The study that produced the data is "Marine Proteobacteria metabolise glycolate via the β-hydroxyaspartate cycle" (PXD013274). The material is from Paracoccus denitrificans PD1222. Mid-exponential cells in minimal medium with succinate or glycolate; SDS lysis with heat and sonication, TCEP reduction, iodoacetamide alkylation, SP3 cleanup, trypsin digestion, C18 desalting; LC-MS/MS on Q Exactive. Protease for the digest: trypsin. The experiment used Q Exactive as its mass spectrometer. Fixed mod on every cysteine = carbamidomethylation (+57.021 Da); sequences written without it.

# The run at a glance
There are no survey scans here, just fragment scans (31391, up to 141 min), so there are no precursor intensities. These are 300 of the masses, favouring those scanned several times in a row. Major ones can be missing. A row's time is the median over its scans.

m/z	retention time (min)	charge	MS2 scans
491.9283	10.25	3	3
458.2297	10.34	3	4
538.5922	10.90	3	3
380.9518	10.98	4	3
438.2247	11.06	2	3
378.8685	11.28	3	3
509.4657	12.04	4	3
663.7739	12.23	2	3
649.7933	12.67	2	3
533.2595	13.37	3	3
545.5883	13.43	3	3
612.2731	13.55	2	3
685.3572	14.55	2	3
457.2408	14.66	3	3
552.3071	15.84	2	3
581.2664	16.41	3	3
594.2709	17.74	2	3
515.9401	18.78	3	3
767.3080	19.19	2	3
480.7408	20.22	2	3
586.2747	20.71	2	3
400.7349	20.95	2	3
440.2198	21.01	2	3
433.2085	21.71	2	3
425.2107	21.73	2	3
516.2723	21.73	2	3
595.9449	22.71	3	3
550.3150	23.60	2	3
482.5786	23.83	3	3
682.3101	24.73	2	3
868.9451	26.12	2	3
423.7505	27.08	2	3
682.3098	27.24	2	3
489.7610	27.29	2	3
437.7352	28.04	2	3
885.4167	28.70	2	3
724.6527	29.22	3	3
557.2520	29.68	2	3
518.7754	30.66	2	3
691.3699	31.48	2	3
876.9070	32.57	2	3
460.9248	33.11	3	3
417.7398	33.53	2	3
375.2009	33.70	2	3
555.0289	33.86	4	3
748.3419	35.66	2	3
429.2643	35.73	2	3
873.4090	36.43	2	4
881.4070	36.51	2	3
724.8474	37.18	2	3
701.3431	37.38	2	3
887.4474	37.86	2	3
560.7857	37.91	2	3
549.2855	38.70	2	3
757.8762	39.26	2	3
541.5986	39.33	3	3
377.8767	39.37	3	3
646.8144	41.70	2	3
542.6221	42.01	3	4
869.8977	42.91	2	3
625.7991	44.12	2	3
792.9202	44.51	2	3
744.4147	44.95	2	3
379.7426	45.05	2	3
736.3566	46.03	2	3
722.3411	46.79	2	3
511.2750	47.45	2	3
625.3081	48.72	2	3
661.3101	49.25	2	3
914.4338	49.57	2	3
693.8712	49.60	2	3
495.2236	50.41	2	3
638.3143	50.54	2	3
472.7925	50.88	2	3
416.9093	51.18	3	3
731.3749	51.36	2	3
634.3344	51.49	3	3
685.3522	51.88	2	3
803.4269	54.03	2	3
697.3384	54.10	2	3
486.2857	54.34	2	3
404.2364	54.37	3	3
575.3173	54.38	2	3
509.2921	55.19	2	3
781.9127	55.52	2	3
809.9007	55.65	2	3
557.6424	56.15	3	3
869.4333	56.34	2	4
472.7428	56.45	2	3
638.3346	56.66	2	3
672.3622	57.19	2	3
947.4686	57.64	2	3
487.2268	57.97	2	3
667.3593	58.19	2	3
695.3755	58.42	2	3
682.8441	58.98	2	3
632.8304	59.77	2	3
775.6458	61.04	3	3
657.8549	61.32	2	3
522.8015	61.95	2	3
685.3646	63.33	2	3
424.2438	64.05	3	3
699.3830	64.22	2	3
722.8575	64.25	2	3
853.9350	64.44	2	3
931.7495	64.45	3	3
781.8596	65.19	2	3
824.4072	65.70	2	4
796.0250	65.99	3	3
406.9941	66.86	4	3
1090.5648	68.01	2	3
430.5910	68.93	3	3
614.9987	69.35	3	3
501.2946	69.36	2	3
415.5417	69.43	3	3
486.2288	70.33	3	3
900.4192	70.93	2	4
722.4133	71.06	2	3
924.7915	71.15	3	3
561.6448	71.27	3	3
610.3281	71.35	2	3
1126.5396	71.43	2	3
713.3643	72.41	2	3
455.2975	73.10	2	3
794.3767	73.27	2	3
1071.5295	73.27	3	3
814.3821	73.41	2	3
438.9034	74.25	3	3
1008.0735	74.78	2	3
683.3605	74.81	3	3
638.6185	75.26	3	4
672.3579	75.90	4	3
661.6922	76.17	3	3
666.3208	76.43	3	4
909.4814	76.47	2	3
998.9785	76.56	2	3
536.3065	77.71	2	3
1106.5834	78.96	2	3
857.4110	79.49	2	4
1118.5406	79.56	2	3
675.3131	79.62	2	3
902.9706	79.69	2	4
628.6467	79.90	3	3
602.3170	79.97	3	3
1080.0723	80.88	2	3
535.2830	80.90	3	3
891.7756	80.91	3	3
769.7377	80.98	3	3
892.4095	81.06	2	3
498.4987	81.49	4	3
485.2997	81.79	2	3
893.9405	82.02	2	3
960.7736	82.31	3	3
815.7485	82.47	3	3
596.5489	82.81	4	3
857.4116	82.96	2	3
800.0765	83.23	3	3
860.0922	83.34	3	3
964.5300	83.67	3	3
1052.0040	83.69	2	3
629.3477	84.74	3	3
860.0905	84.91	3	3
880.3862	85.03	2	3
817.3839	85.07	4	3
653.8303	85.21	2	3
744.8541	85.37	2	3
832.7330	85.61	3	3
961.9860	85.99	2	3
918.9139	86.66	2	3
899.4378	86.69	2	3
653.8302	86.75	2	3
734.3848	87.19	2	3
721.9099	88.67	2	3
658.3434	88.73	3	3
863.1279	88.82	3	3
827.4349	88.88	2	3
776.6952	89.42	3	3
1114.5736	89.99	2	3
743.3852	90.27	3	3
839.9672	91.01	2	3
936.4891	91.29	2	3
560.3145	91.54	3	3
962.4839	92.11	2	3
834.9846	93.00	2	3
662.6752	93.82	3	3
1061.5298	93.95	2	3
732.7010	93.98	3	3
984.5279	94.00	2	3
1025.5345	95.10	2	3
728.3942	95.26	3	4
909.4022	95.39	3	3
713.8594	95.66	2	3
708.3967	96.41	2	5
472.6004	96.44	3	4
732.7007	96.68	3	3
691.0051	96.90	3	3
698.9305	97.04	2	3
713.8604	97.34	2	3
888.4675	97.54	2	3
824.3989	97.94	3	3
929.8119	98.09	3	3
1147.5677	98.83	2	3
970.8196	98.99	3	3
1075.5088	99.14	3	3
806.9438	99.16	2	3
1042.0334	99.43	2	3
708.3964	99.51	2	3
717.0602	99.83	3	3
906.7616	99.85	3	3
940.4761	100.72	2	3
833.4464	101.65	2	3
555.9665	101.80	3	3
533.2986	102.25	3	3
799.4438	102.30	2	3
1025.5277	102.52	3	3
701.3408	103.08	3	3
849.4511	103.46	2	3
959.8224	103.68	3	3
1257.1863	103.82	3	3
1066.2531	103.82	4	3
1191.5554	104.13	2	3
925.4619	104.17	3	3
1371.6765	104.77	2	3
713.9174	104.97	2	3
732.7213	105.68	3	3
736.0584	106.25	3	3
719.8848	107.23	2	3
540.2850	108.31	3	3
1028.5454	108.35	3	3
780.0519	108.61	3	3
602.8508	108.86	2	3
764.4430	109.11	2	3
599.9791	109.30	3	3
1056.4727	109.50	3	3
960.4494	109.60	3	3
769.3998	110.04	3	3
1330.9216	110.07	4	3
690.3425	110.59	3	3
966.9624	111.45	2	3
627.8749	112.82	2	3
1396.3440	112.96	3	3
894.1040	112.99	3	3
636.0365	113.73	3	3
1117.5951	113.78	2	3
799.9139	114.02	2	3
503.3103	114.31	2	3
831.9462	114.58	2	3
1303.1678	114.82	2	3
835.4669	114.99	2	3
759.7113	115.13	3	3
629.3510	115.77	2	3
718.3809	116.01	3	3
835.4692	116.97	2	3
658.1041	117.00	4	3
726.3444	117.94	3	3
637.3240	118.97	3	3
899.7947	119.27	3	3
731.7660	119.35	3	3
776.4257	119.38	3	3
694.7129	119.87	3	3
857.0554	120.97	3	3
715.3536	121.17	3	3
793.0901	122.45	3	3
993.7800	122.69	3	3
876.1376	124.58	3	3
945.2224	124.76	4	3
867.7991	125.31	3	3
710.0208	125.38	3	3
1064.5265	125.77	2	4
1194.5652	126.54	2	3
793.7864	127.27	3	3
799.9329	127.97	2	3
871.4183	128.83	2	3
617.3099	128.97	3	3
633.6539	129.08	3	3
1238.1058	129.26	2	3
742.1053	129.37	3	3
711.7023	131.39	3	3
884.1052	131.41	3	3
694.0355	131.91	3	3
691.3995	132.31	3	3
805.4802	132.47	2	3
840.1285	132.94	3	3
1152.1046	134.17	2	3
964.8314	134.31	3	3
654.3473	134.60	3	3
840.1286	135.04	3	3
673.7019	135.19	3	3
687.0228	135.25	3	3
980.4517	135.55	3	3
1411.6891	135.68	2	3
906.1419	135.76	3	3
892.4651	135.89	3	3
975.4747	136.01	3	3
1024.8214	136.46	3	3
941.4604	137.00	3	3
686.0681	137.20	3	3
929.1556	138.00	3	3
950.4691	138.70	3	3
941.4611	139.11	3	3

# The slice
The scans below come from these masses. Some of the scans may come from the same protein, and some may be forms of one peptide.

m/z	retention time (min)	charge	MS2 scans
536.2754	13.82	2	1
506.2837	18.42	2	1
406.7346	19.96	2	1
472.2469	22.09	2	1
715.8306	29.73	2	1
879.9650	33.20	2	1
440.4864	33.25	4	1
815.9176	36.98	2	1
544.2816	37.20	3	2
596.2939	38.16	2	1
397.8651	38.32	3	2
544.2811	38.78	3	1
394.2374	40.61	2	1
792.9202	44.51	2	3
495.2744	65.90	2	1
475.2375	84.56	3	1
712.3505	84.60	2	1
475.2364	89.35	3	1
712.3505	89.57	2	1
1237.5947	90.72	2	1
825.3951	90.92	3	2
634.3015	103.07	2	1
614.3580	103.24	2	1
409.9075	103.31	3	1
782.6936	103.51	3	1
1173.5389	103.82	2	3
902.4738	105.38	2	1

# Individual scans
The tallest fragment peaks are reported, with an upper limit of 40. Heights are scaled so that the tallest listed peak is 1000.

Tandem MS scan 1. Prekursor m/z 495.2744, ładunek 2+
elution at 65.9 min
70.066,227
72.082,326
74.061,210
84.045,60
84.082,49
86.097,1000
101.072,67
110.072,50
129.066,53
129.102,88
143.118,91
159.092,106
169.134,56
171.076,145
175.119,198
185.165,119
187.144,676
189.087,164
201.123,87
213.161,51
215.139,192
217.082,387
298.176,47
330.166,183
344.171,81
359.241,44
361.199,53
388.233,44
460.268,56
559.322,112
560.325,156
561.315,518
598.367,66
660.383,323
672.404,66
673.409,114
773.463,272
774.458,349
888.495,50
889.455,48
Suggested sequence: TDLVTVWR
Conf.: 99%
Annotated peaks: y1 +R = 175.119; y2 +W = 361.199; y3 +V = 460.268; y4 +T = 561.315; y5 +V = 660.383; y6 +L = 773.463; y7 +D = 888.495; b2 +TD = 217.082; b3 +L = 330.166; y2-NH3 = 344.171; a1 = 74.061; a2 = 189.087; int(LV-CO) = 185.165; int(VT) = 201.123; int(LV) = 213.161; V immonium = 72.082; L/I immonium = 86.097; W immonium = 159.092

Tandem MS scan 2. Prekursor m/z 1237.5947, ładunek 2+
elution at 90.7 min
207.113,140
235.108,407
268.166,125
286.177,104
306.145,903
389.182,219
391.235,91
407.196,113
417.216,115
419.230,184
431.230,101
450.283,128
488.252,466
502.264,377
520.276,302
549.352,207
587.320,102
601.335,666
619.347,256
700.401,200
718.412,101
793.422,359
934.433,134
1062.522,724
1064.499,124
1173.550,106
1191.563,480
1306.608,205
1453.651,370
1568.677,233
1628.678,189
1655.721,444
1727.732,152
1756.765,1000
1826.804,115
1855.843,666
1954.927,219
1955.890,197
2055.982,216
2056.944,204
Suggested sequence: AYALTVVTSDFDEPGDEDVFRK
Conf.: 99%
Annotated peaks: y3 +FRK = 450.283; y4 +V = 549.352; y6 +ED = 793.422; y9 +PGD = 1062.522; y10 +E = 1191.563; y11 +D = 1306.608; y12 +F = 1453.651; y13 +D = 1568.677; y14 +S = 1655.721; y15 +T = 1756.765; y16 +V = 1855.843; y17 +V = 1954.927; y18 +T = 2055.982; b2 +AY = 235.108; b3 +A = 306.145; b4 +L = 419.230; b5 +T = 520.276; b6 +V = 619.347; b7 +V = 718.412; y10-H2O = 1173.550; b5-H2O = 502.264; b6-H2O = 601.335; b7-H2O = 700.401; a2 = 207.113; a4 = 391.235; int(ALT-H2O) = 268.166; int(ALT) = 286.177

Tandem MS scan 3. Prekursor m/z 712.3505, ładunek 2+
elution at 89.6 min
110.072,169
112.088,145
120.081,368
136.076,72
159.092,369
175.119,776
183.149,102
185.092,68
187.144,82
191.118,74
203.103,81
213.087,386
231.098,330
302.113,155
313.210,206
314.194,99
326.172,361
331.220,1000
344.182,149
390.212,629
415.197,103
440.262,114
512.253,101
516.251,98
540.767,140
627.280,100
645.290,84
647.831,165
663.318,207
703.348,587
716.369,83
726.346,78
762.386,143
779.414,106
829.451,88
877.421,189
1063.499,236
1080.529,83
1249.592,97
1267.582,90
Suggested sequence: ETIWDVFSDRR
Conf.: 99%
Annotated peaks: y1 +R = 175.119; y2 +R = 331.220; y6 = 779.414; y6++ = 390.212; y8 +WD = 1080.529; y8++ = 540.767; y10++ +TI = 647.831; b2 +ET = 231.098; b3 +I = 344.182; b5 +WD = 645.290; b10 = 1249.592; y2-H2O = 313.210; y2-NH3 = 314.194; y4-NH3 = 516.251; y5-NH3 = 663.318; y6-NH3 = 762.386; y7-NH3 = 877.421; y8-NH3 = 1063.499; b2-H2O = 213.087; b3-H2O = 326.172; b4-H2O = 512.253; b5-H2O = 627.280; b6-H2O = 726.346; a2 = 203.103; parent-H2O++ = 703.348; int(WD) = 302.113; int(IWD) = 415.197; R-NH3 immonium = 112.088; F immonium = 120.081; W immonium = 159.092

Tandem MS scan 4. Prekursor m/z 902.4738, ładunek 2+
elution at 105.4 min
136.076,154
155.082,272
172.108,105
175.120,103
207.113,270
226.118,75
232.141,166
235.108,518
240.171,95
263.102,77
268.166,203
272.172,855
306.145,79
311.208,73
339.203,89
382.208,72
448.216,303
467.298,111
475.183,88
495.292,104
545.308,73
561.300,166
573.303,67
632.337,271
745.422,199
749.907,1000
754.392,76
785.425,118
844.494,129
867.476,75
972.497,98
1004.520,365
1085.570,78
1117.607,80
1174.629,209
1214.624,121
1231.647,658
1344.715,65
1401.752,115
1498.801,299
Suggested sequence: AYAPGLGGLCVLALSEGR
Conf.: 99%
Annotated peaks: y1 +R = 175.120; y2 +G = 232.141; y4 +SE = 448.216; y5 +L = 561.300; y6 +A = 632.337; y7 +L = 745.422; y8 +V = 844.494; y9 +C = 1004.520; y10 +L = 1117.607; y11 +G = 1174.629; y12 +G = 1231.647; y14 +GL = 1401.752; y15 +P = 1498.801; y15++ = 749.907; y16++ +A = 785.425; b2 +AY = 235.108; b3 +A = 306.145; b6 +PGL = 573.303; y12-NH3 = 1214.624; a2 = 207.113; a6 = 545.308; int(PG) = 155.082; int(APG) = 226.118; int(PGL) = 268.166; int(APGL) = 339.203; int(PGLGG) = 382.208; int(PGLGGL) = 495.292; Y immonium = 136.076

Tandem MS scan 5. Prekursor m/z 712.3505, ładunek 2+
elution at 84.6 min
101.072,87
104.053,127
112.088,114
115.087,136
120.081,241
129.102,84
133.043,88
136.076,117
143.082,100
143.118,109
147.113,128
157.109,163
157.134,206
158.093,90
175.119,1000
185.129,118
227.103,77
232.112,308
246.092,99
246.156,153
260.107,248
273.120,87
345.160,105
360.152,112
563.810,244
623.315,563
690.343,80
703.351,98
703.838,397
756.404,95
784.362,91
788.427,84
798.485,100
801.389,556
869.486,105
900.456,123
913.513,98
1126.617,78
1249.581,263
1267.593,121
Suggested sequence: RETIWDVFSDR
Conf.: 90%
Annotated peaks: y1 +R = 175.119; y5 = 623.315; y10 = 1267.593; b6 = 801.389; b7 +V = 900.456; b10 +FSD = 1249.581; y1-H2O = 157.109; y1-NH3 = 158.093; y2-NH3 = 273.120; y3-NH3 = 360.152; b6-NH3 = 784.362; parent-H2O++ = 703.351; parent-NH3++ = 703.838; R-NH3 immonium = 112.088; F immonium = 120.081

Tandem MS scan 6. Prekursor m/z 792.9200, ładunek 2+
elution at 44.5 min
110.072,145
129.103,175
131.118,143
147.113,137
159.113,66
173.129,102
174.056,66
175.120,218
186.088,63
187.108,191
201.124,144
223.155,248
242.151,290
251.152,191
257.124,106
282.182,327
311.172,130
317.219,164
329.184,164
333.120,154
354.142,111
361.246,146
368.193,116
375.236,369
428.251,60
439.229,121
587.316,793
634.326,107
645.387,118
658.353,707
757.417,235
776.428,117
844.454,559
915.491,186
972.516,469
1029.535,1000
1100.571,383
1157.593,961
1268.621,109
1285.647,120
Suggested sequence: VSLQGAGGASVAPDTVR
Conf.: 99%
Annotated peaks: y1 +R = 175.120; y3 +TV = 375.236; y5 +PD = 587.316; y6 +A = 658.353; y7 +V = 757.417; y8 +S = 844.454; y9 +A = 915.491; y10 +G = 972.516; y11 +G = 1029.535; y12 +A = 1100.571; y13 +G = 1157.593; y14 +Q = 1285.647; b2 +VS = 187.108; b4 +LQ = 428.251; y14-NH3 = 1268.621; y14-H2O++ = 634.326; b3-H2O = 282.182; a2 = 159.113; int(SL-CO) = 173.129; int(QG) = 186.088; int(SL) = 201.124; int(LQ) = 242.151; int(QGA) = 257.124; int(SLQ-H2O) = 311.172; int(SLQ) = 329.184

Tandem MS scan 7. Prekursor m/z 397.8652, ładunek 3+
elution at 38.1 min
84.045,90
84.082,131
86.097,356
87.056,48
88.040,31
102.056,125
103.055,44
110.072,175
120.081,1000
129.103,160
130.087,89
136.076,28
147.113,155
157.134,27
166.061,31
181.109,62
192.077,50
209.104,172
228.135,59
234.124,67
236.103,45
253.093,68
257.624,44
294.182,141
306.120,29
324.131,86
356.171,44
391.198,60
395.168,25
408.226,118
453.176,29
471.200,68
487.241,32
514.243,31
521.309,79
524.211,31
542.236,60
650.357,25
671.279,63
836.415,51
Suggested sequence: FAHDAELNFK
Conf.: 99%
Annotated peaks: y1 +K = 147.113; y2 +F = 294.182; y3 +N = 408.226; y4 +L = 521.309; y5 +E = 650.357; y7 +DA = 836.415; y8++ +H = 487.241; b3 +FAH = 356.171; b4 +D = 471.200; b4++ = 236.103; b5 +A = 542.236; b6 +E = 671.279; y1-H2O = 129.103; y1-NH3 = 130.087; y3-NH3 = 391.198; a5 = 514.243; int(AH-CO) = 181.109; int(AH) = 209.104; int(LN) = 228.135; int(HD) = 253.093; int(AHD) = 324.131; int(AHDA) = 395.168; int(HDAE) = 453.176; E-H2O immonium = 84.045; K-NH3 immonium = 84.082; L/I immonium = 86.097; N immonium = 87.056; D immonium = 88.040; E immonium = 102.056; H immonium = 110.072; F immonium = 120.081

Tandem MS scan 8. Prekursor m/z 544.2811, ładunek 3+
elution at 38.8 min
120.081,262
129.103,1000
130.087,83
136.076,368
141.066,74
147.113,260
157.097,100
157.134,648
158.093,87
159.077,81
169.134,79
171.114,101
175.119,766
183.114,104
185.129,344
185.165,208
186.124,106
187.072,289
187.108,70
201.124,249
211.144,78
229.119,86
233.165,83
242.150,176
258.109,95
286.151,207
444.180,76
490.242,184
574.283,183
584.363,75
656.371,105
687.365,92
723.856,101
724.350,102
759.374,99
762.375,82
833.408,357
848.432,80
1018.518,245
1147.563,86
Suggested sequence: LAADLEGKADEETIR
Conf.: 99%
Annotated peaks: y1 +R = 175.119; y6 = 762.375; y7 +A = 833.408; y9 +GK = 1018.518; y10 +E = 1147.563; y10++ = 574.283; y13++ +ADL = 723.856; y14++ +A = 759.374; b2 +LA = 185.129; y1-NH3 = 158.093; y3-H2O++ = 186.124; a2 = 157.134; int(AAD) = 258.109

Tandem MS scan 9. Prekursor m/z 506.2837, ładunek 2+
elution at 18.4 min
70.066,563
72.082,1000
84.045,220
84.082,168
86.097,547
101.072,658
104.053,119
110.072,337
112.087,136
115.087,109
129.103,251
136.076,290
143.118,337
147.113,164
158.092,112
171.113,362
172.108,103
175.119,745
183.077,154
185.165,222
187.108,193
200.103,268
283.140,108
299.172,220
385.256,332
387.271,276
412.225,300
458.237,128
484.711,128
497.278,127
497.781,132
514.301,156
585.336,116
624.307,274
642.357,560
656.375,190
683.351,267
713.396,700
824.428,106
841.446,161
Suggested sequence: VAQAGAEPLR
Conf.: 99%
Annotated peaks: y1 +R = 175.119; y3 +PL = 385.256; y4 +E = 514.301; y5 +A = 585.336; y6 +G = 642.357; y7 +A = 713.396; y8 +Q = 841.446; b2 +VA = 171.113; b3 +Q = 299.172; y1-NH3 = 158.092; y8-NH3 = 824.428; y8-H2O++ = 412.225; a2 = 143.118; parent-H2O++ = 497.278; int(AQ-CO) = 172.108; int(AQ) = 200.103; P immonium = 70.066; V immonium = 72.082; E-H2O immonium = 84.045; L/I immonium = 86.097; Q immonium = 101.072; R-NH3 immonium = 112.087; parent-H2O++ M+1 = 497.781

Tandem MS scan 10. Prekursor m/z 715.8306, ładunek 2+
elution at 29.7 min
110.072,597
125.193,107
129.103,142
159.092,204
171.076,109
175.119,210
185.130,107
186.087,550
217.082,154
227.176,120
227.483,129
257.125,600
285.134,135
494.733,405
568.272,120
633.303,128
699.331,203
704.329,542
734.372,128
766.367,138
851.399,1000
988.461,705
Suggested sequence: GQAWHFASEQNR
Conf.: 99%
Annotated peaks: y1 +R = 175.119; y6 = 704.329; y7 +F = 851.399; y8 +H = 988.461; y8++ = 494.733; b2 +GQ = 186.087; b3 +A = 257.125; int(SE) = 217.082; int(HF) = 285.134; H immonium = 110.072; W immonium = 159.092

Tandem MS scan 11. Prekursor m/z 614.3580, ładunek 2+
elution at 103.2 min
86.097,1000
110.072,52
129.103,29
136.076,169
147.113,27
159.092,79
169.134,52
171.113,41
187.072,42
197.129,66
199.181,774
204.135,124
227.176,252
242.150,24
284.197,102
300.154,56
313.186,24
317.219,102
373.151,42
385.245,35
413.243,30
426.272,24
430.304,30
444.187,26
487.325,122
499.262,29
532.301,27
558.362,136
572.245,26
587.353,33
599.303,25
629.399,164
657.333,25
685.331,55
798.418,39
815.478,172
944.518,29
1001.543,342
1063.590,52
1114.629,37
Suggested sequence: LLGEWAAGLLGK
Conf.: 99%
Annotated peaks: y1 +K = 147.113; y2 +G = 204.135; y3 +L = 317.219; y4 +L = 430.304; y5 +G = 487.325; y6 +A = 558.362; y7 +A = 629.399; y8 +W = 815.478; y9 +E = 944.518; y10 +G = 1001.543; y11 +L = 1114.629; b2 +LL = 227.176; b3 +G = 284.197; b4 +E = 413.243; b8 = 798.418; y1-H2O = 129.103; b11-H2O = 1063.590; a2 = 199.181; a4 = 385.245; int(LG) = 171.113; int(GE) = 187.072; int(AGL) = 242.150; int(LGE) = 300.154; int(AAGL) = 313.186; int(GEW) = 373.151; int(GEWA) = 444.187; L/I immonium = 86.097; W immonium = 159.092

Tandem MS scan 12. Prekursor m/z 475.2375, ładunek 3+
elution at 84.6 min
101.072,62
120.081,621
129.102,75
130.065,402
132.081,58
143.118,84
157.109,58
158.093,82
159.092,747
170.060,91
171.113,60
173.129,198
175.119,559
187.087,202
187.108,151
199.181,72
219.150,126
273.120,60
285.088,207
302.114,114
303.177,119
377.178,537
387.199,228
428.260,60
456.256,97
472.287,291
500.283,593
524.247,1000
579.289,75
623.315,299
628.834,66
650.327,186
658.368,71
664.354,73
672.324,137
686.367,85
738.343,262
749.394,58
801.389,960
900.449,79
Same neutral mass as scan 5, at another charge and at about the same time. The peaks in common include that scan's b6, y1 and y5.
Suggested sequence: RETIWDVFSDR
Conf.: 99%
Annotated peaks: y1 +R = 175.119; y3 +SD = 377.178; y4 +F = 524.247; y5 +V = 623.315; y6 +D = 738.343; b3 +RET = 387.199; b4 +I = 500.283; b5 +W = 686.367; b6 +D = 801.389; y1-H2O = 157.109; y1-NH3 = 158.093; y2-NH3 = 273.120; a4 = 472.287; a5 = 658.368; int(WD) = 302.114; F immonium = 120.081; W immonium = 159.092

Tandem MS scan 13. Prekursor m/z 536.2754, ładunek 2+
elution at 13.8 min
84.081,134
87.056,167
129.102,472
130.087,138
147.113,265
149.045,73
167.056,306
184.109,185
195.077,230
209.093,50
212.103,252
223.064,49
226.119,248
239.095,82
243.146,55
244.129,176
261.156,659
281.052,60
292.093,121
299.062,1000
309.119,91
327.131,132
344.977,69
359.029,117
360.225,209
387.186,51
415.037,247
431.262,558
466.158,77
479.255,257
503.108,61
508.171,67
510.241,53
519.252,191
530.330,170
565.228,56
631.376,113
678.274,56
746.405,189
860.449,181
Suggested sequence: NPNDTVAVNK
Conf.: 99%
Annotated peaks: y1 +K = 147.113; y2 +N = 261.156; y3 +V = 360.225; y4 +A = 431.262; y5 +V = 530.330; y6 +T = 631.376; y7 +D = 746.405; y8 +N = 860.449; y9++ +P = 479.255; b2 +NP = 212.103; y1-H2O = 129.102; y1-NH3 = 130.087; y2-H2O = 243.146; y2-NH3 = 244.129; b2-NH3 = 195.077; b3-NH3 = 309.119; a1 = 87.056; a2 = 184.109; int(PND) = 327.131; int(DTVA) = 387.186; K-NH3 immonium = 84.081

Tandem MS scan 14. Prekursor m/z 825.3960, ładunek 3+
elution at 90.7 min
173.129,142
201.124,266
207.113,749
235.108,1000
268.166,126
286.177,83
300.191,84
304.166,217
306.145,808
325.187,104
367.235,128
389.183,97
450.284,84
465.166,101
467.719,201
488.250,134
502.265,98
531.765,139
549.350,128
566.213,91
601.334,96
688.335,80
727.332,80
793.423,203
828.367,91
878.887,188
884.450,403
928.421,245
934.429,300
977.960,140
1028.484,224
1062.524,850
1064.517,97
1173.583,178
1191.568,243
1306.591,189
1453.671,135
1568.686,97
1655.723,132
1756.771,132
Same neutral mass as scan 2, in a different charge state and at about the same time. The peaks in common include that scan's y6, y9, y10, y11, y12, y13, y14 and y15.
Suggested sequence: AYALTVVTSDFDEPGDEDVFRK
Conf.: 99%
Annotated peaks: y3 +FRK = 450.284; y4 +V = 549.350; y6 +ED = 793.423; y9 +PGD = 1062.524; y9++ = 531.765; y10 +E = 1191.568; y11 +D = 1306.591; y12 +F = 1453.671; y12++ = 727.332; y13 +D = 1568.686; y14 +S = 1655.723; y14++ = 828.367; y15 +T = 1756.771; y15++ = 878.887; y16++ +V = 928.421; y17++ +V = 977.960; y18++ +T = 1028.484; b2 +AY = 235.108; b3 +A = 306.145; b5-H2O = 502.265; b6-H2O = 601.334; a2 = 207.113; int(TV-CO) = 173.129; int(TV) = 201.124; int(ALT-H2O) = 268.166; int(ALT) = 286.177; int(TVV) = 300.191; int(SDFD) = 465.166

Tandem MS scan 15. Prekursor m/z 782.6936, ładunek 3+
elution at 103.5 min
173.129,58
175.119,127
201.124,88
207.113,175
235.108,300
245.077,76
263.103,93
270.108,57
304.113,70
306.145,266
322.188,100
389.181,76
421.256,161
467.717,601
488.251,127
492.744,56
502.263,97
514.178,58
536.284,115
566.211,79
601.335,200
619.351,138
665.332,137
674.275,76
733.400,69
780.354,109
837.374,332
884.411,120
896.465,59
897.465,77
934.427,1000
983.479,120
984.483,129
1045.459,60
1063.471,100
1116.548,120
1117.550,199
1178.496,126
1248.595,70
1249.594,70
Against scan 14, the neutral mass is about 128.11 Da lighter. Recurring here: that scan's b2 and b3. Shifted by that mass, divided by the ion's charge: scan 14's y6 to 665.332 (y5 here), y9 to 934.427 (y8 here), y9++ to 467.717 (y8++ here), y10 to 1063.471 (y9 here), y11 to 1178.496 (y10 here).
Suggested sequence: AYALTVVTSDFDEPGDEDVFR
Conf.: 90%
Annotated peaks: y1 +R = 175.119; y2 +F = 322.188; y3 +V = 421.256; y4 +D = 536.284; y5 +E = 665.332; y6 +D = 780.354; y7 +G = 837.374; y8 +P = 934.427; y8++ = 467.717; y9 +E = 1063.471; y10 +D = 1178.496; b2 +AY = 235.108; b3 +A = 306.145; b6 +LTV = 619.351; y9-H2O = 1045.459; b5-H2O = 502.263; b6-H2O = 601.335; a2 = 207.113; int(TV-CO) = 173.129; int(TV) = 201.124; int(DE) = 245.077; int(DF) = 263.103; int(PGD) = 270.108; int(TSD) = 304.113; int(PGDED) = 514.178

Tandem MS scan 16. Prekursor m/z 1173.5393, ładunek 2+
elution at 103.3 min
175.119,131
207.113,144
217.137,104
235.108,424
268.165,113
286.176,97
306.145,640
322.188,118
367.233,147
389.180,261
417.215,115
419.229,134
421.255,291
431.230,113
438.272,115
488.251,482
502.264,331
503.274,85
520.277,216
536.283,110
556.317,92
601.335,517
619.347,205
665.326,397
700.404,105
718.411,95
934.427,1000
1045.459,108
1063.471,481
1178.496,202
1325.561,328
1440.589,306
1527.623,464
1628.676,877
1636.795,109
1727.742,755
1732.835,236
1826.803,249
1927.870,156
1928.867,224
The same neutral mass as scan 15, in a different charge state and at about the same time. Recurring here: scan 15's y1, y2, y3, y4, y5, y8, y9 and y10.
Suggested sequence: AYALTVVTSDFDEPGDEDVFR
Conf.: 99%
Annotated peaks: y1 +R = 175.119; y2 +F = 322.188; y3 +V = 421.255; y4 +D = 536.283; y5 +E = 665.326; y8 +PGD = 934.427; y9 +E = 1063.471; y10 +D = 1178.496; y11 +F = 1325.561; y12 +D = 1440.589; y13 +S = 1527.623; y14 +T = 1628.676; y15 +V = 1727.742; y16 +V = 1826.803; y17 +T = 1927.870; b2 +AY = 235.108; b3 +A = 306.145; b4 +L = 419.229; b5 +T = 520.277; b6 +V = 619.347; b7 +V = 718.411; y9-H2O = 1045.459; b5-H2O = 502.264; b6-H2O = 601.335; b7-H2O = 700.404; a2 = 207.113; int(ALT-H2O) = 268.165; int(ALT) = 286.176; y17 M+1 = 1928.867

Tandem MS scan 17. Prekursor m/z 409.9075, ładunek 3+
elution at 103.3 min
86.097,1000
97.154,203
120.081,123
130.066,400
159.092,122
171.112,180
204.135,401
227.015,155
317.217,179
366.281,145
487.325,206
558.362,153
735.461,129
Same neutral mass as scan 11, at another charge and at about the same time. Shared peaks include scan 11's y2, y3, y5 and y6.
Suggested sequence: LLGEWAAGLLGK
Conf.: 90%
Annotated peaks: y2 +GK = 204.135; y3 +L = 317.217; y5 +GL = 487.325; y6 +A = 558.362; int(LG) = 171.112; L/I immonium = 86.097; W immonium = 159.092

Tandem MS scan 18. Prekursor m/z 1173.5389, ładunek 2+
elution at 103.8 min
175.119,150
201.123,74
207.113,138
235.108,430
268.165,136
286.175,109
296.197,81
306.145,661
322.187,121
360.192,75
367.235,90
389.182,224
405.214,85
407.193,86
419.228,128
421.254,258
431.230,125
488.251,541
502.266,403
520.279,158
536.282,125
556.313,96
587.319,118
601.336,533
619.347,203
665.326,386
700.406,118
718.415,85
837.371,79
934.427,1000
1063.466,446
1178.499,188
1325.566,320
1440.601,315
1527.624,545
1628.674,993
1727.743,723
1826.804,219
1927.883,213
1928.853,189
Same precursor as scan 16. The peaks in common include scan 16's y9, y10, y11, y12, y13, y14, y15 and y16.
Suggested sequence: AYALTVVTSDFDEPGDEDVFR
Conf.: 99%
Annotated peaks: y1 +R = 175.119; y2 +F = 322.187; y3 +V = 421.254; y4 +D = 536.282; y5 +E = 665.326; y7 +GD = 837.371; y8 +P = 934.427; y9 +E = 1063.466; y10 +D = 1178.499; y11 +F = 1325.566; y12 +D = 1440.601; y13 +S = 1527.624; y14 +T = 1628.674; y15 +V = 1727.743; y16 +V = 1826.804; b2 +AY = 235.108; b3 +A = 306.145; b4 +L = 419.228; b5 +T = 520.279; b6 +V = 619.347; b7 +V = 718.415; b5-H2O = 502.266; b6-H2O = 601.336; b7-H2O = 700.406; a2 = 207.113; int(TV) = 201.123; int(ALT-H2O) = 268.165; int(ALT) = 286.175

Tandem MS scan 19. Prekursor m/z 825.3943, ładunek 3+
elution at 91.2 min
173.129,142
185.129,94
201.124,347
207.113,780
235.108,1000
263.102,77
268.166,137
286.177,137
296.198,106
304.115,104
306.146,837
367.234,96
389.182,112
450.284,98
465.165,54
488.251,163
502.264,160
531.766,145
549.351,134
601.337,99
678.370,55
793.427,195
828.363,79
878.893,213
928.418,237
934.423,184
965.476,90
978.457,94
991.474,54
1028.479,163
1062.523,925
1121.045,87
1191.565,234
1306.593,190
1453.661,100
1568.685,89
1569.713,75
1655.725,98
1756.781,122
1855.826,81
Same precursor as scan 14. The peaks in common include scan 14's y12, y13, y14, y14++, y15, y15++, y16++ and y18++.
Suggested sequence: AYALTVVTSDFDEPGDEDVFRK
Conf.: 99%
Annotated peaks: y3 +FRK = 450.284; y4 +V = 549.351; y6 +ED = 793.427; y8 +GD = 965.476; y9 +P = 1062.523; y9++ = 531.766; y10 +E = 1191.565; y11 +D = 1306.593; y12 +F = 1453.661; y13 +D = 1568.685; y14 +S = 1655.725; y14++ = 828.363; y15 +T = 1756.781; y15++ = 878.893; y16 +V = 1855.826; y16++ = 928.418; y18++ +TV = 1028.479; b2 +AY = 235.108; b3 +A = 306.146; b5-H2O = 502.264; b6-H2O = 601.337; a2 = 207.113; int(TV-CO) = 173.129; int(AL) = 185.129; int(TV) = 201.124; int(DF) = 263.102; int(ALT-H2O) = 268.166; int(ALT) = 286.177; int(TSD) = 304.115; int(SDFD) = 465.165

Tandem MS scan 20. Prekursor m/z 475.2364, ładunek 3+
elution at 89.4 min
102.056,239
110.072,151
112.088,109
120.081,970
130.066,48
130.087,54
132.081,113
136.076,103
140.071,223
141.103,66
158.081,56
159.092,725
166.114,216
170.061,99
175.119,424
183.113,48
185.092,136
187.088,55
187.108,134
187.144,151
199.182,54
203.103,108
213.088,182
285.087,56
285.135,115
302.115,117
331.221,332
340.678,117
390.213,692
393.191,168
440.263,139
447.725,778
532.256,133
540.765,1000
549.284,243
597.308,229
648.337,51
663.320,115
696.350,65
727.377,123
The same neutral mass as scan 3, at another charge and at about the same time. The peaks in common include that scan's y1, y2, y6++ and y8++.
Suggested sequence: ETIWDVFSDRR
Conf.: 99%
Annotated peaks: y1 +R = 175.119; y2 +R = 331.221; y2++ = 166.114; y5++ +FSD = 340.678; y6++ +V = 390.213; y7++ +D = 447.725; y8++ +W = 540.765; y9++ +I = 597.308; y5-NH3 = 663.320; y8-NH3++ = 532.256; b2-H2O = 213.088; a1 = 102.056; a2 = 203.103; int(WD) = 302.115; R-NH3 immonium = 112.088; F immonium = 120.081; W immonium = 159.092

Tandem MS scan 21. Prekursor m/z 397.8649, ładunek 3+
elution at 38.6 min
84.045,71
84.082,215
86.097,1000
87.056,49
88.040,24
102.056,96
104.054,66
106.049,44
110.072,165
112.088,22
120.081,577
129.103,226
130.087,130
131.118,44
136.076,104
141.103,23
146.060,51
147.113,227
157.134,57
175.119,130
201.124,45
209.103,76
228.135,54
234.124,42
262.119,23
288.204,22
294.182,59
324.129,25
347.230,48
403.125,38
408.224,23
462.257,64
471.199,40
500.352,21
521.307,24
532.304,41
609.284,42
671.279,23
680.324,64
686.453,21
Same precursor as scan 7. Shared peaks include that scan's b4, b6, y1, y2, y3 and y4.
Suggested sequence: FAHDAELNFK
Conf.: 99%
Annotated peaks: y1 +K = 147.113; y2 +F = 294.182; y3 +N = 408.224; y4 +L = 521.307; b4 = 471.199; b6 +AE = 671.279; y1-H2O = 129.103; y1-NH3 = 130.087; int(AH) = 209.103; int(LN) = 228.135; int(NF-CO) = 234.124; int(NF) = 262.119; int(AHD) = 324.129; E-H2O immonium = 84.045; K-NH3 immonium = 84.082; L/I immonium = 86.097; N immonium = 87.056; D immonium = 88.040; E immonium = 102.056; H immonium = 110.072; F immonium = 120.081

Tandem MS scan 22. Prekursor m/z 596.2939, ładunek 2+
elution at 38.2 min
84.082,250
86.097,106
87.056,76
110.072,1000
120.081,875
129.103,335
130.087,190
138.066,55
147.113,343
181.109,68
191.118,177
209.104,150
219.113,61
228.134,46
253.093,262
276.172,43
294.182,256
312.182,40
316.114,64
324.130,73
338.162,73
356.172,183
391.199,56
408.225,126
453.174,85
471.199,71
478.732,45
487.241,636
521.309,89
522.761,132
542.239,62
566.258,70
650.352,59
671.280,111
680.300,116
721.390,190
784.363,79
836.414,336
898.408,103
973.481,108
The same neutral mass as scan 21, at another charge and at about the same time. Shared peaks include that scan's b4, b6, y1, y2, y3 and y4.
Suggested sequence: FAHDAELNFK
Conf.: 99%
Annotated peaks: y1 +K = 147.113; y2 +F = 294.182; y3 +N = 408.225; y4 +L = 521.309; y5 +E = 650.352; y6 +A = 721.390; y7 +D = 836.414; y8 +H = 973.481; y8++ = 487.241; y9++ +A = 522.761; b2 +FA = 219.113; b3 +H = 356.172; b4 +D = 471.199; b5 +A = 542.239; b6 +E = 671.280; b7 +L = 784.363; b8 +N = 898.408; y1-H2O = 129.103; y1-NH3 = 130.087; y2-H2O = 276.172; y3-NH3 = 391.199; y8-NH3++ = 478.732; b3-H2O = 338.162; a2 = 191.118; int(AH-CO) = 181.109; int(AH) = 209.104; int(LN) = 228.134; int(HD) = 253.093; int(DAE) = 316.114; int(AHD) = 324.130; int(HDAE) = 453.174; K-NH3 immonium = 84.082; L/I immonium = 86.097; N immonium = 87.056; H immonium = 110.072; F immonium = 120.081

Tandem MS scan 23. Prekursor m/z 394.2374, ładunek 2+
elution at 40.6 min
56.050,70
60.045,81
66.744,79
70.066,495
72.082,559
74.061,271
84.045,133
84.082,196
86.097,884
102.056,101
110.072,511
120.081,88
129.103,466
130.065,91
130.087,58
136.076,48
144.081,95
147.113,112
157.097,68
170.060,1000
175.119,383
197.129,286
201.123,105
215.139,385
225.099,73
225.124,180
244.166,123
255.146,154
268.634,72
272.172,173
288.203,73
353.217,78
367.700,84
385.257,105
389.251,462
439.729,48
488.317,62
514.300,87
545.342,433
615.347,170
Suggested sequence: ELGVTLR
Conf.: 90%
Annotated peaks: y1 +R = 175.119; y2 +L = 288.203; y3 +T = 389.251; y4 +V = 488.317; y5 +G = 545.342; b2-H2O = 225.124; a1 = 102.056; a2 = 215.139; V immonium = 72.082; T immonium = 74.061; E-H2O immonium = 84.045; L/I immonium = 86.097

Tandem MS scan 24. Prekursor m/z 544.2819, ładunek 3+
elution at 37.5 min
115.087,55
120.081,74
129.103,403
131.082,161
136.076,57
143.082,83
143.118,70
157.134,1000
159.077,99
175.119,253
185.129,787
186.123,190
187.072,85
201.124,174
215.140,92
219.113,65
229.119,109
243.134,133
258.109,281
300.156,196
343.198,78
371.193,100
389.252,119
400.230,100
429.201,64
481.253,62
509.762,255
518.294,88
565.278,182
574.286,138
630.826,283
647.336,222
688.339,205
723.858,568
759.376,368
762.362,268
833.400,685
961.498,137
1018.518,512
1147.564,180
The same precursor as scan 8. The peaks in common include scan 8's y1, y6, y7, y9, y10, y10++, y13++ and y14++.
Suggested sequence: LAADLEGKADEETIR
Conf.: 99%
Annotated peaks: y1 +R = 175.119; y3 +TI = 389.252; y4 +E = 518.294; y5 +E = 647.336; y6 +D = 762.362; y7 +A = 833.400; y8 +K = 961.498; y8++ = 481.253; y9 +G = 1018.518; y9++ = 509.762; y10 +E = 1147.564; y10++ = 574.286; y11++ +L = 630.826; y12++ +D = 688.339; y13++ +A = 723.858; y14++ +A = 759.376; b2 +LA = 185.129; b4 +AD = 371.193; y3-H2O++ = 186.123; y10-H2O++ = 565.278; a2 = 157.134; a4 = 343.198; int(AA-CO) = 115.087; int(AA) = 143.082; int(AD-CO) = 159.077; int(AD) = 187.072; int(DL-CO) = 201.124; int(TI) = 215.140; int(DL) = 229.119; int(LE) = 243.134; int(AAD) = 258.109; int(ADL) = 300.156; int(ADLE) = 429.201

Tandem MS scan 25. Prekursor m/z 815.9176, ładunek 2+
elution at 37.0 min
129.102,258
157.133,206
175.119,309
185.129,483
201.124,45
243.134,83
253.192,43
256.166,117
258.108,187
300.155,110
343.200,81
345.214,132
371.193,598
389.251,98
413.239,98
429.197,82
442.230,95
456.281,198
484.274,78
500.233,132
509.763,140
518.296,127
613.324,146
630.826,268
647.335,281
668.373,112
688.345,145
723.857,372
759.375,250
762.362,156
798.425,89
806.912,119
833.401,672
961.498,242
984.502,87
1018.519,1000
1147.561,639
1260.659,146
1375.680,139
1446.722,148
Same neutral mass as scan 8, in a different charge state, but 2 min earlier. Shared peaks include that scan's b2, y1, y6, y7, y9, y10, y13++ and y14++.
Suggested sequence: LAADLEGKADEETIR
Conf.: 99%
Annotated peaks: y1 +R = 175.119; y3 +TI = 389.251; y4 +E = 518.296; y5 +E = 647.335; y6 +D = 762.362; y7 +A = 833.401; y8 +K = 961.498; y9 +G = 1018.519; y9++ = 509.763; y10 +E = 1147.561; y11 +L = 1260.659; y11++ = 630.826; y12 +D = 1375.680; y12++ = 688.345; y13 +A = 1446.722; y13++ = 723.857; y14++ +A = 759.375; b2 +LA = 185.129; b3 +A = 256.166; b4 +D = 371.193; b5 +L = 484.274; b6 +E = 613.324; b8 +GK = 798.425; b10 +AD = 984.502; a2 = 157.133; a4 = 343.200; a5 = 456.281; parent-H2O++ = 806.912; int(LE) = 243.134; int(AAD) = 258.108; int(ADL) = 300.155; int(ADLE) = 429.197

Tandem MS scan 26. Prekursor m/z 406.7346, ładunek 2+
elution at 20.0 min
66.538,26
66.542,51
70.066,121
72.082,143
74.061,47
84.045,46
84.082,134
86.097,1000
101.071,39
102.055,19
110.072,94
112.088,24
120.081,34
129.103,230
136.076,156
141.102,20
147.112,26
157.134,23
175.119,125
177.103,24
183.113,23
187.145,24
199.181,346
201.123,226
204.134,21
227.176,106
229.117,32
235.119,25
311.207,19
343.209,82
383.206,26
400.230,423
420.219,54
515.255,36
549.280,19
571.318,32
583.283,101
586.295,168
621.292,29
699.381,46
Suggested sequence: LLADPQR
Conf.: 99%
Annotated peaks: y1 +R = 175.119; y3 +PQ = 400.230; y4 +D = 515.255; y5 +A = 586.295; y6 +L = 699.381; b2 +LL = 227.176; y3-NH3 = 383.206; a2 = 199.181; P immonium = 70.066; Q-NH3 immonium = 84.045; L/I immonium = 86.097; Q immonium = 101.071; R-NH3 immonium = 112.088

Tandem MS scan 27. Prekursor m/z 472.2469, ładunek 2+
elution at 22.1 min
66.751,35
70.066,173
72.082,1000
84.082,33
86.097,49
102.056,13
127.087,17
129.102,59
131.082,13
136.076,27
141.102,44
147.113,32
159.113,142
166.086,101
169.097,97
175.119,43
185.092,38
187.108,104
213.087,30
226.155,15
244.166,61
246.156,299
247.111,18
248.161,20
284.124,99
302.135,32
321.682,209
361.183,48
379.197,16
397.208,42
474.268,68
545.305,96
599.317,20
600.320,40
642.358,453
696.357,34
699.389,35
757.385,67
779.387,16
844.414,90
Suggested sequence: VSDPALDAR
Conf.: 99%
Annotated peaks: y1 +R = 175.119; y2 +A = 246.156; y3 +D = 361.183; y4 +L = 474.268; y5 +A = 545.305; y6 +P = 642.358; y6++ = 321.682; y7 +D = 757.385; y7++ = 379.197; y8 +S = 844.414; b2 +VS = 187.108; b3 +D = 302.135; b2-H2O = 169.097; b3-H2O = 284.124; a2 = 159.113; int(DP-CO) = 185.092; int(DP) = 213.087; int(DPAL) = 397.208; P immonium = 70.066; V immonium = 72.082; L/I immonium = 86.097

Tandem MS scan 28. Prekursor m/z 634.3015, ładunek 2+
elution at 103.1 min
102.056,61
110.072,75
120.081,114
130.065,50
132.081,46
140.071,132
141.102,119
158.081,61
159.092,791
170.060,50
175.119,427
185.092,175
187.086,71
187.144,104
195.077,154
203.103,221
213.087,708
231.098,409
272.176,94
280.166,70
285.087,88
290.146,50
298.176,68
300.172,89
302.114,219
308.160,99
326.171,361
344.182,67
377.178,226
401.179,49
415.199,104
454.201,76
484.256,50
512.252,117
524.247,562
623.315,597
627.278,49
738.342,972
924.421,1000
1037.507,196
Compared with scan 3, this peptide measures about 156.10 Da lighter. The peaks in common include scan 3's b2, b3 and y1. Shifted by that mass: that scan's y6 to 623.315 (y5 here), y8 to 924.421 (y7 here).
Suggested sequence: ETIWDVFSDR
Conf.: 99%
Annotated peaks: y1 +R = 175.119; y2 +D = 290.146; y3 +S = 377.178; y4 +F = 524.247; y5 +V = 623.315; y6 +D = 738.342; y7 +W = 924.421; y8 +I = 1037.507; b2 +ET = 231.098; b3 +I = 344.182; y7-NH3++ = 454.201; b2-H2O = 213.087; b3-H2O = 326.171; b4-H2O = 512.252; b5-H2O = 627.278; a1 = 102.056; a2 = 203.103; int(IW-CO) = 272.176; int(IW) = 300.172; int(WD) = 302.114; int(WDV) = 401.179; int(IWD) = 415.199; F immonium = 120.081; W immonium = 159.092

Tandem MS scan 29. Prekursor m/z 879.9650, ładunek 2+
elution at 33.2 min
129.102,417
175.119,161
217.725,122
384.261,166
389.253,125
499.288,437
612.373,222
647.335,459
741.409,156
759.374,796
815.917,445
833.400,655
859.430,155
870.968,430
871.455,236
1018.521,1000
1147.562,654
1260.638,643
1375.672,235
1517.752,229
Against scan 24, the neutral mass is about 128.09 Da heavier. The peaks in common include scan 24's y1, y3, y5, y7, y9, y10 and y14++. Shifted by that mass: scan 24's b4 to 499.288 (b5 here).
Suggested sequence: KLAADLEGKADEETIR
Conf.: 99%
Annotated peaks: y1 +R = 175.119; y3 +TI = 389.253; y5 +EE = 647.335; y7 +AD = 833.400; y9 +GK = 1018.521; y10 +E = 1147.562; y11 +L = 1260.638; y12 +D = 1375.672; y14 +AA = 1517.752; y14++ = 759.374; y15++ +L = 815.917; b4 = 384.261; b5 +D = 499.288; b6 +L = 612.373; b7 +E = 741.409; parent-H2O++ = 870.968; parent-NH3++ = 871.455

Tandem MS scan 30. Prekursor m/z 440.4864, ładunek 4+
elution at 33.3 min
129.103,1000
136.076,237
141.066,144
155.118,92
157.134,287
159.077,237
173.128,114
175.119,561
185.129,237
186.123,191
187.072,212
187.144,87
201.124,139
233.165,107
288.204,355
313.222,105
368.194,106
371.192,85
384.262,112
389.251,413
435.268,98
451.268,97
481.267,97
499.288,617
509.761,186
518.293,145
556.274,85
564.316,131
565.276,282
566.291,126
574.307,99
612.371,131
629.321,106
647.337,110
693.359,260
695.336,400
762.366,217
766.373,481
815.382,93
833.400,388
Same neutral mass as scan 29, at another charge and at about the same time. Shared peaks include that scan's b4, b5, b6, y1, y3, y5 and y7.
Suggested sequence: KLAADLEGKADEETIR
Conf.: 99%
Annotated peaks: y1 +R = 175.119; y2 +I = 288.204; y3 +T = 389.251; y4 +E = 518.293; y5 +E = 647.337; y6 +D = 762.366; y7 +A = 833.400; y9++ +GK = 509.761; b3 +KLA = 313.222; b4 +A = 384.262; b5 +D = 499.288; b6 +L = 612.371; y3-H2O++ = 186.123; y5-H2O = 629.321; y7-H2O = 815.382; y10-H2O++ = 565.276; int(LA-CO) = 157.134; int(AD-CO) = 159.077; int(LA) = 185.129; int(AD) = 187.072; int(LAAD) = 371.192

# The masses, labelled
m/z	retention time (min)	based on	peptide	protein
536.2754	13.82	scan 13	NPNDTVAVNK	DUF3576 domain-containing protein (A1B5Q4)
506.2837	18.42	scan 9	VAQAGAEPLR	NAD-dependent epimerase/dehydratase (A1AZ22)
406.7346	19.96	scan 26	LLADPQR	YHS domain-containing protein (A1B8P7)
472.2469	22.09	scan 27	VSDPALDAR	DUF3576 domain-containing protein (A1B5Q4)
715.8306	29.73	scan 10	GQAWHFASEQNR	YHS domain-containing protein (A1B8P7)
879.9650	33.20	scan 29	KLAADLEGKADEETIR	DUF1476 domain-containing protein (A1B602)
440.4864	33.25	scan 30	KLAADLEGKADEETIR	DUF1476 domain-containing protein (A1B602)
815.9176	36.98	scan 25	LAADLEGKADEETIR	DUF1476 domain-containing protein (A1B602)
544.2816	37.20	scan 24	LAADLEGKADEETIR	DUF1476 domain-containing protein (A1B602)
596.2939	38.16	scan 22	FAHDAELNFK	DUF1476 domain-containing protein (A1B602)
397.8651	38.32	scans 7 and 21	FAHDAELNFK	DUF1476 domain-containing protein (A1B602)
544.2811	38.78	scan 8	LAADLEGKADEETIR	DUF1476 domain-containing protein (A1B602)
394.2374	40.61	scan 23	ELGVTLR	NAD-dependent epimerase/dehydratase (A1AZ22)
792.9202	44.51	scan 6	VSLQGAGGASVAPDTVR	DUF3576 domain-containing protein (A1B5Q4)
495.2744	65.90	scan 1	TDLVTVWR	YHS domain-containing protein (A1B8P7)
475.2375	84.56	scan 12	RETIWDVFSDR	DUF3576 domain-containing protein (A1B5Q4)
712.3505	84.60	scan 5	RETIWDVFSDR	DUF3576 domain-containing protein (A1B5Q4)
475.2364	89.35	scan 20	ETIWDVFSDRR	DUF3576 domain-containing protein (A1B5Q4)
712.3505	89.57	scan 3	ETIWDVFSDRR	DUF3576 domain-containing protein (A1B5Q4)
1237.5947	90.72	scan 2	AYALTVVTSDFDEPGDEDVFRK	DUF1476 domain-containing protein (A1B602)
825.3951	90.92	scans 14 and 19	AYALTVVTSDFDEPGDEDVFRK	DUF1476 domain-containing protein (A1B602)
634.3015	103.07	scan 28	ETIWDVFSDR	DUF3576 domain-containing protein (A1B5Q4)
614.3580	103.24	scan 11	LLGEWAAGLLGK	DUF1476 domain-containing protein (A1B602)
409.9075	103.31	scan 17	LLGEWAAGLLGK	DUF1476 domain-containing protein (A1B602)
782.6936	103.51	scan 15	AYALTVVTSDFDEPGDEDVFR	DUF1476 domain-containing protein (A1B602)
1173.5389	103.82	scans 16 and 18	AYALTVVTSDFDEPGDEDVFR	DUF1476 domain-containing protein (A1B602)
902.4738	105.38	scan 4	AYAPGLGGLCVLALSEGR	YHS domain-containing protein (A1B8P7)

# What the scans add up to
- Scans 1, 4, 10 and 26: 4 peptides of YHS domain-containing protein (Pden_3825, A1B8P7). These scans cover residues 44-63, 72-89 and 117-123 of its 137 residues.
- Scans 2, 7, 8, 11, 14, 15, 16, 17, 18, 19, 21, 22, 24, 25, 29 and 30: 6 peptides of DUF1476 domain-containing protein (Pden_2862, A1B602). These scans cover residues 15-24, 32-43 and 50-86 of its 104 residues.
- Scans 3, 5, 6, 12, 13, 20, 27 and 28: 6 peptides of DUF3576 domain-containing protein (Pden_2764, A1B5Q4). These scans cover residues 55-76, 121-129 and 133-149 of its 169 residues.
- Scans 9 and 23: 2 peptides of NAD-dependent epimerase/dehydratase (Pden_0402, A1AZ22). These scans cover residues 38-47 and 262-268 of its 287 residues.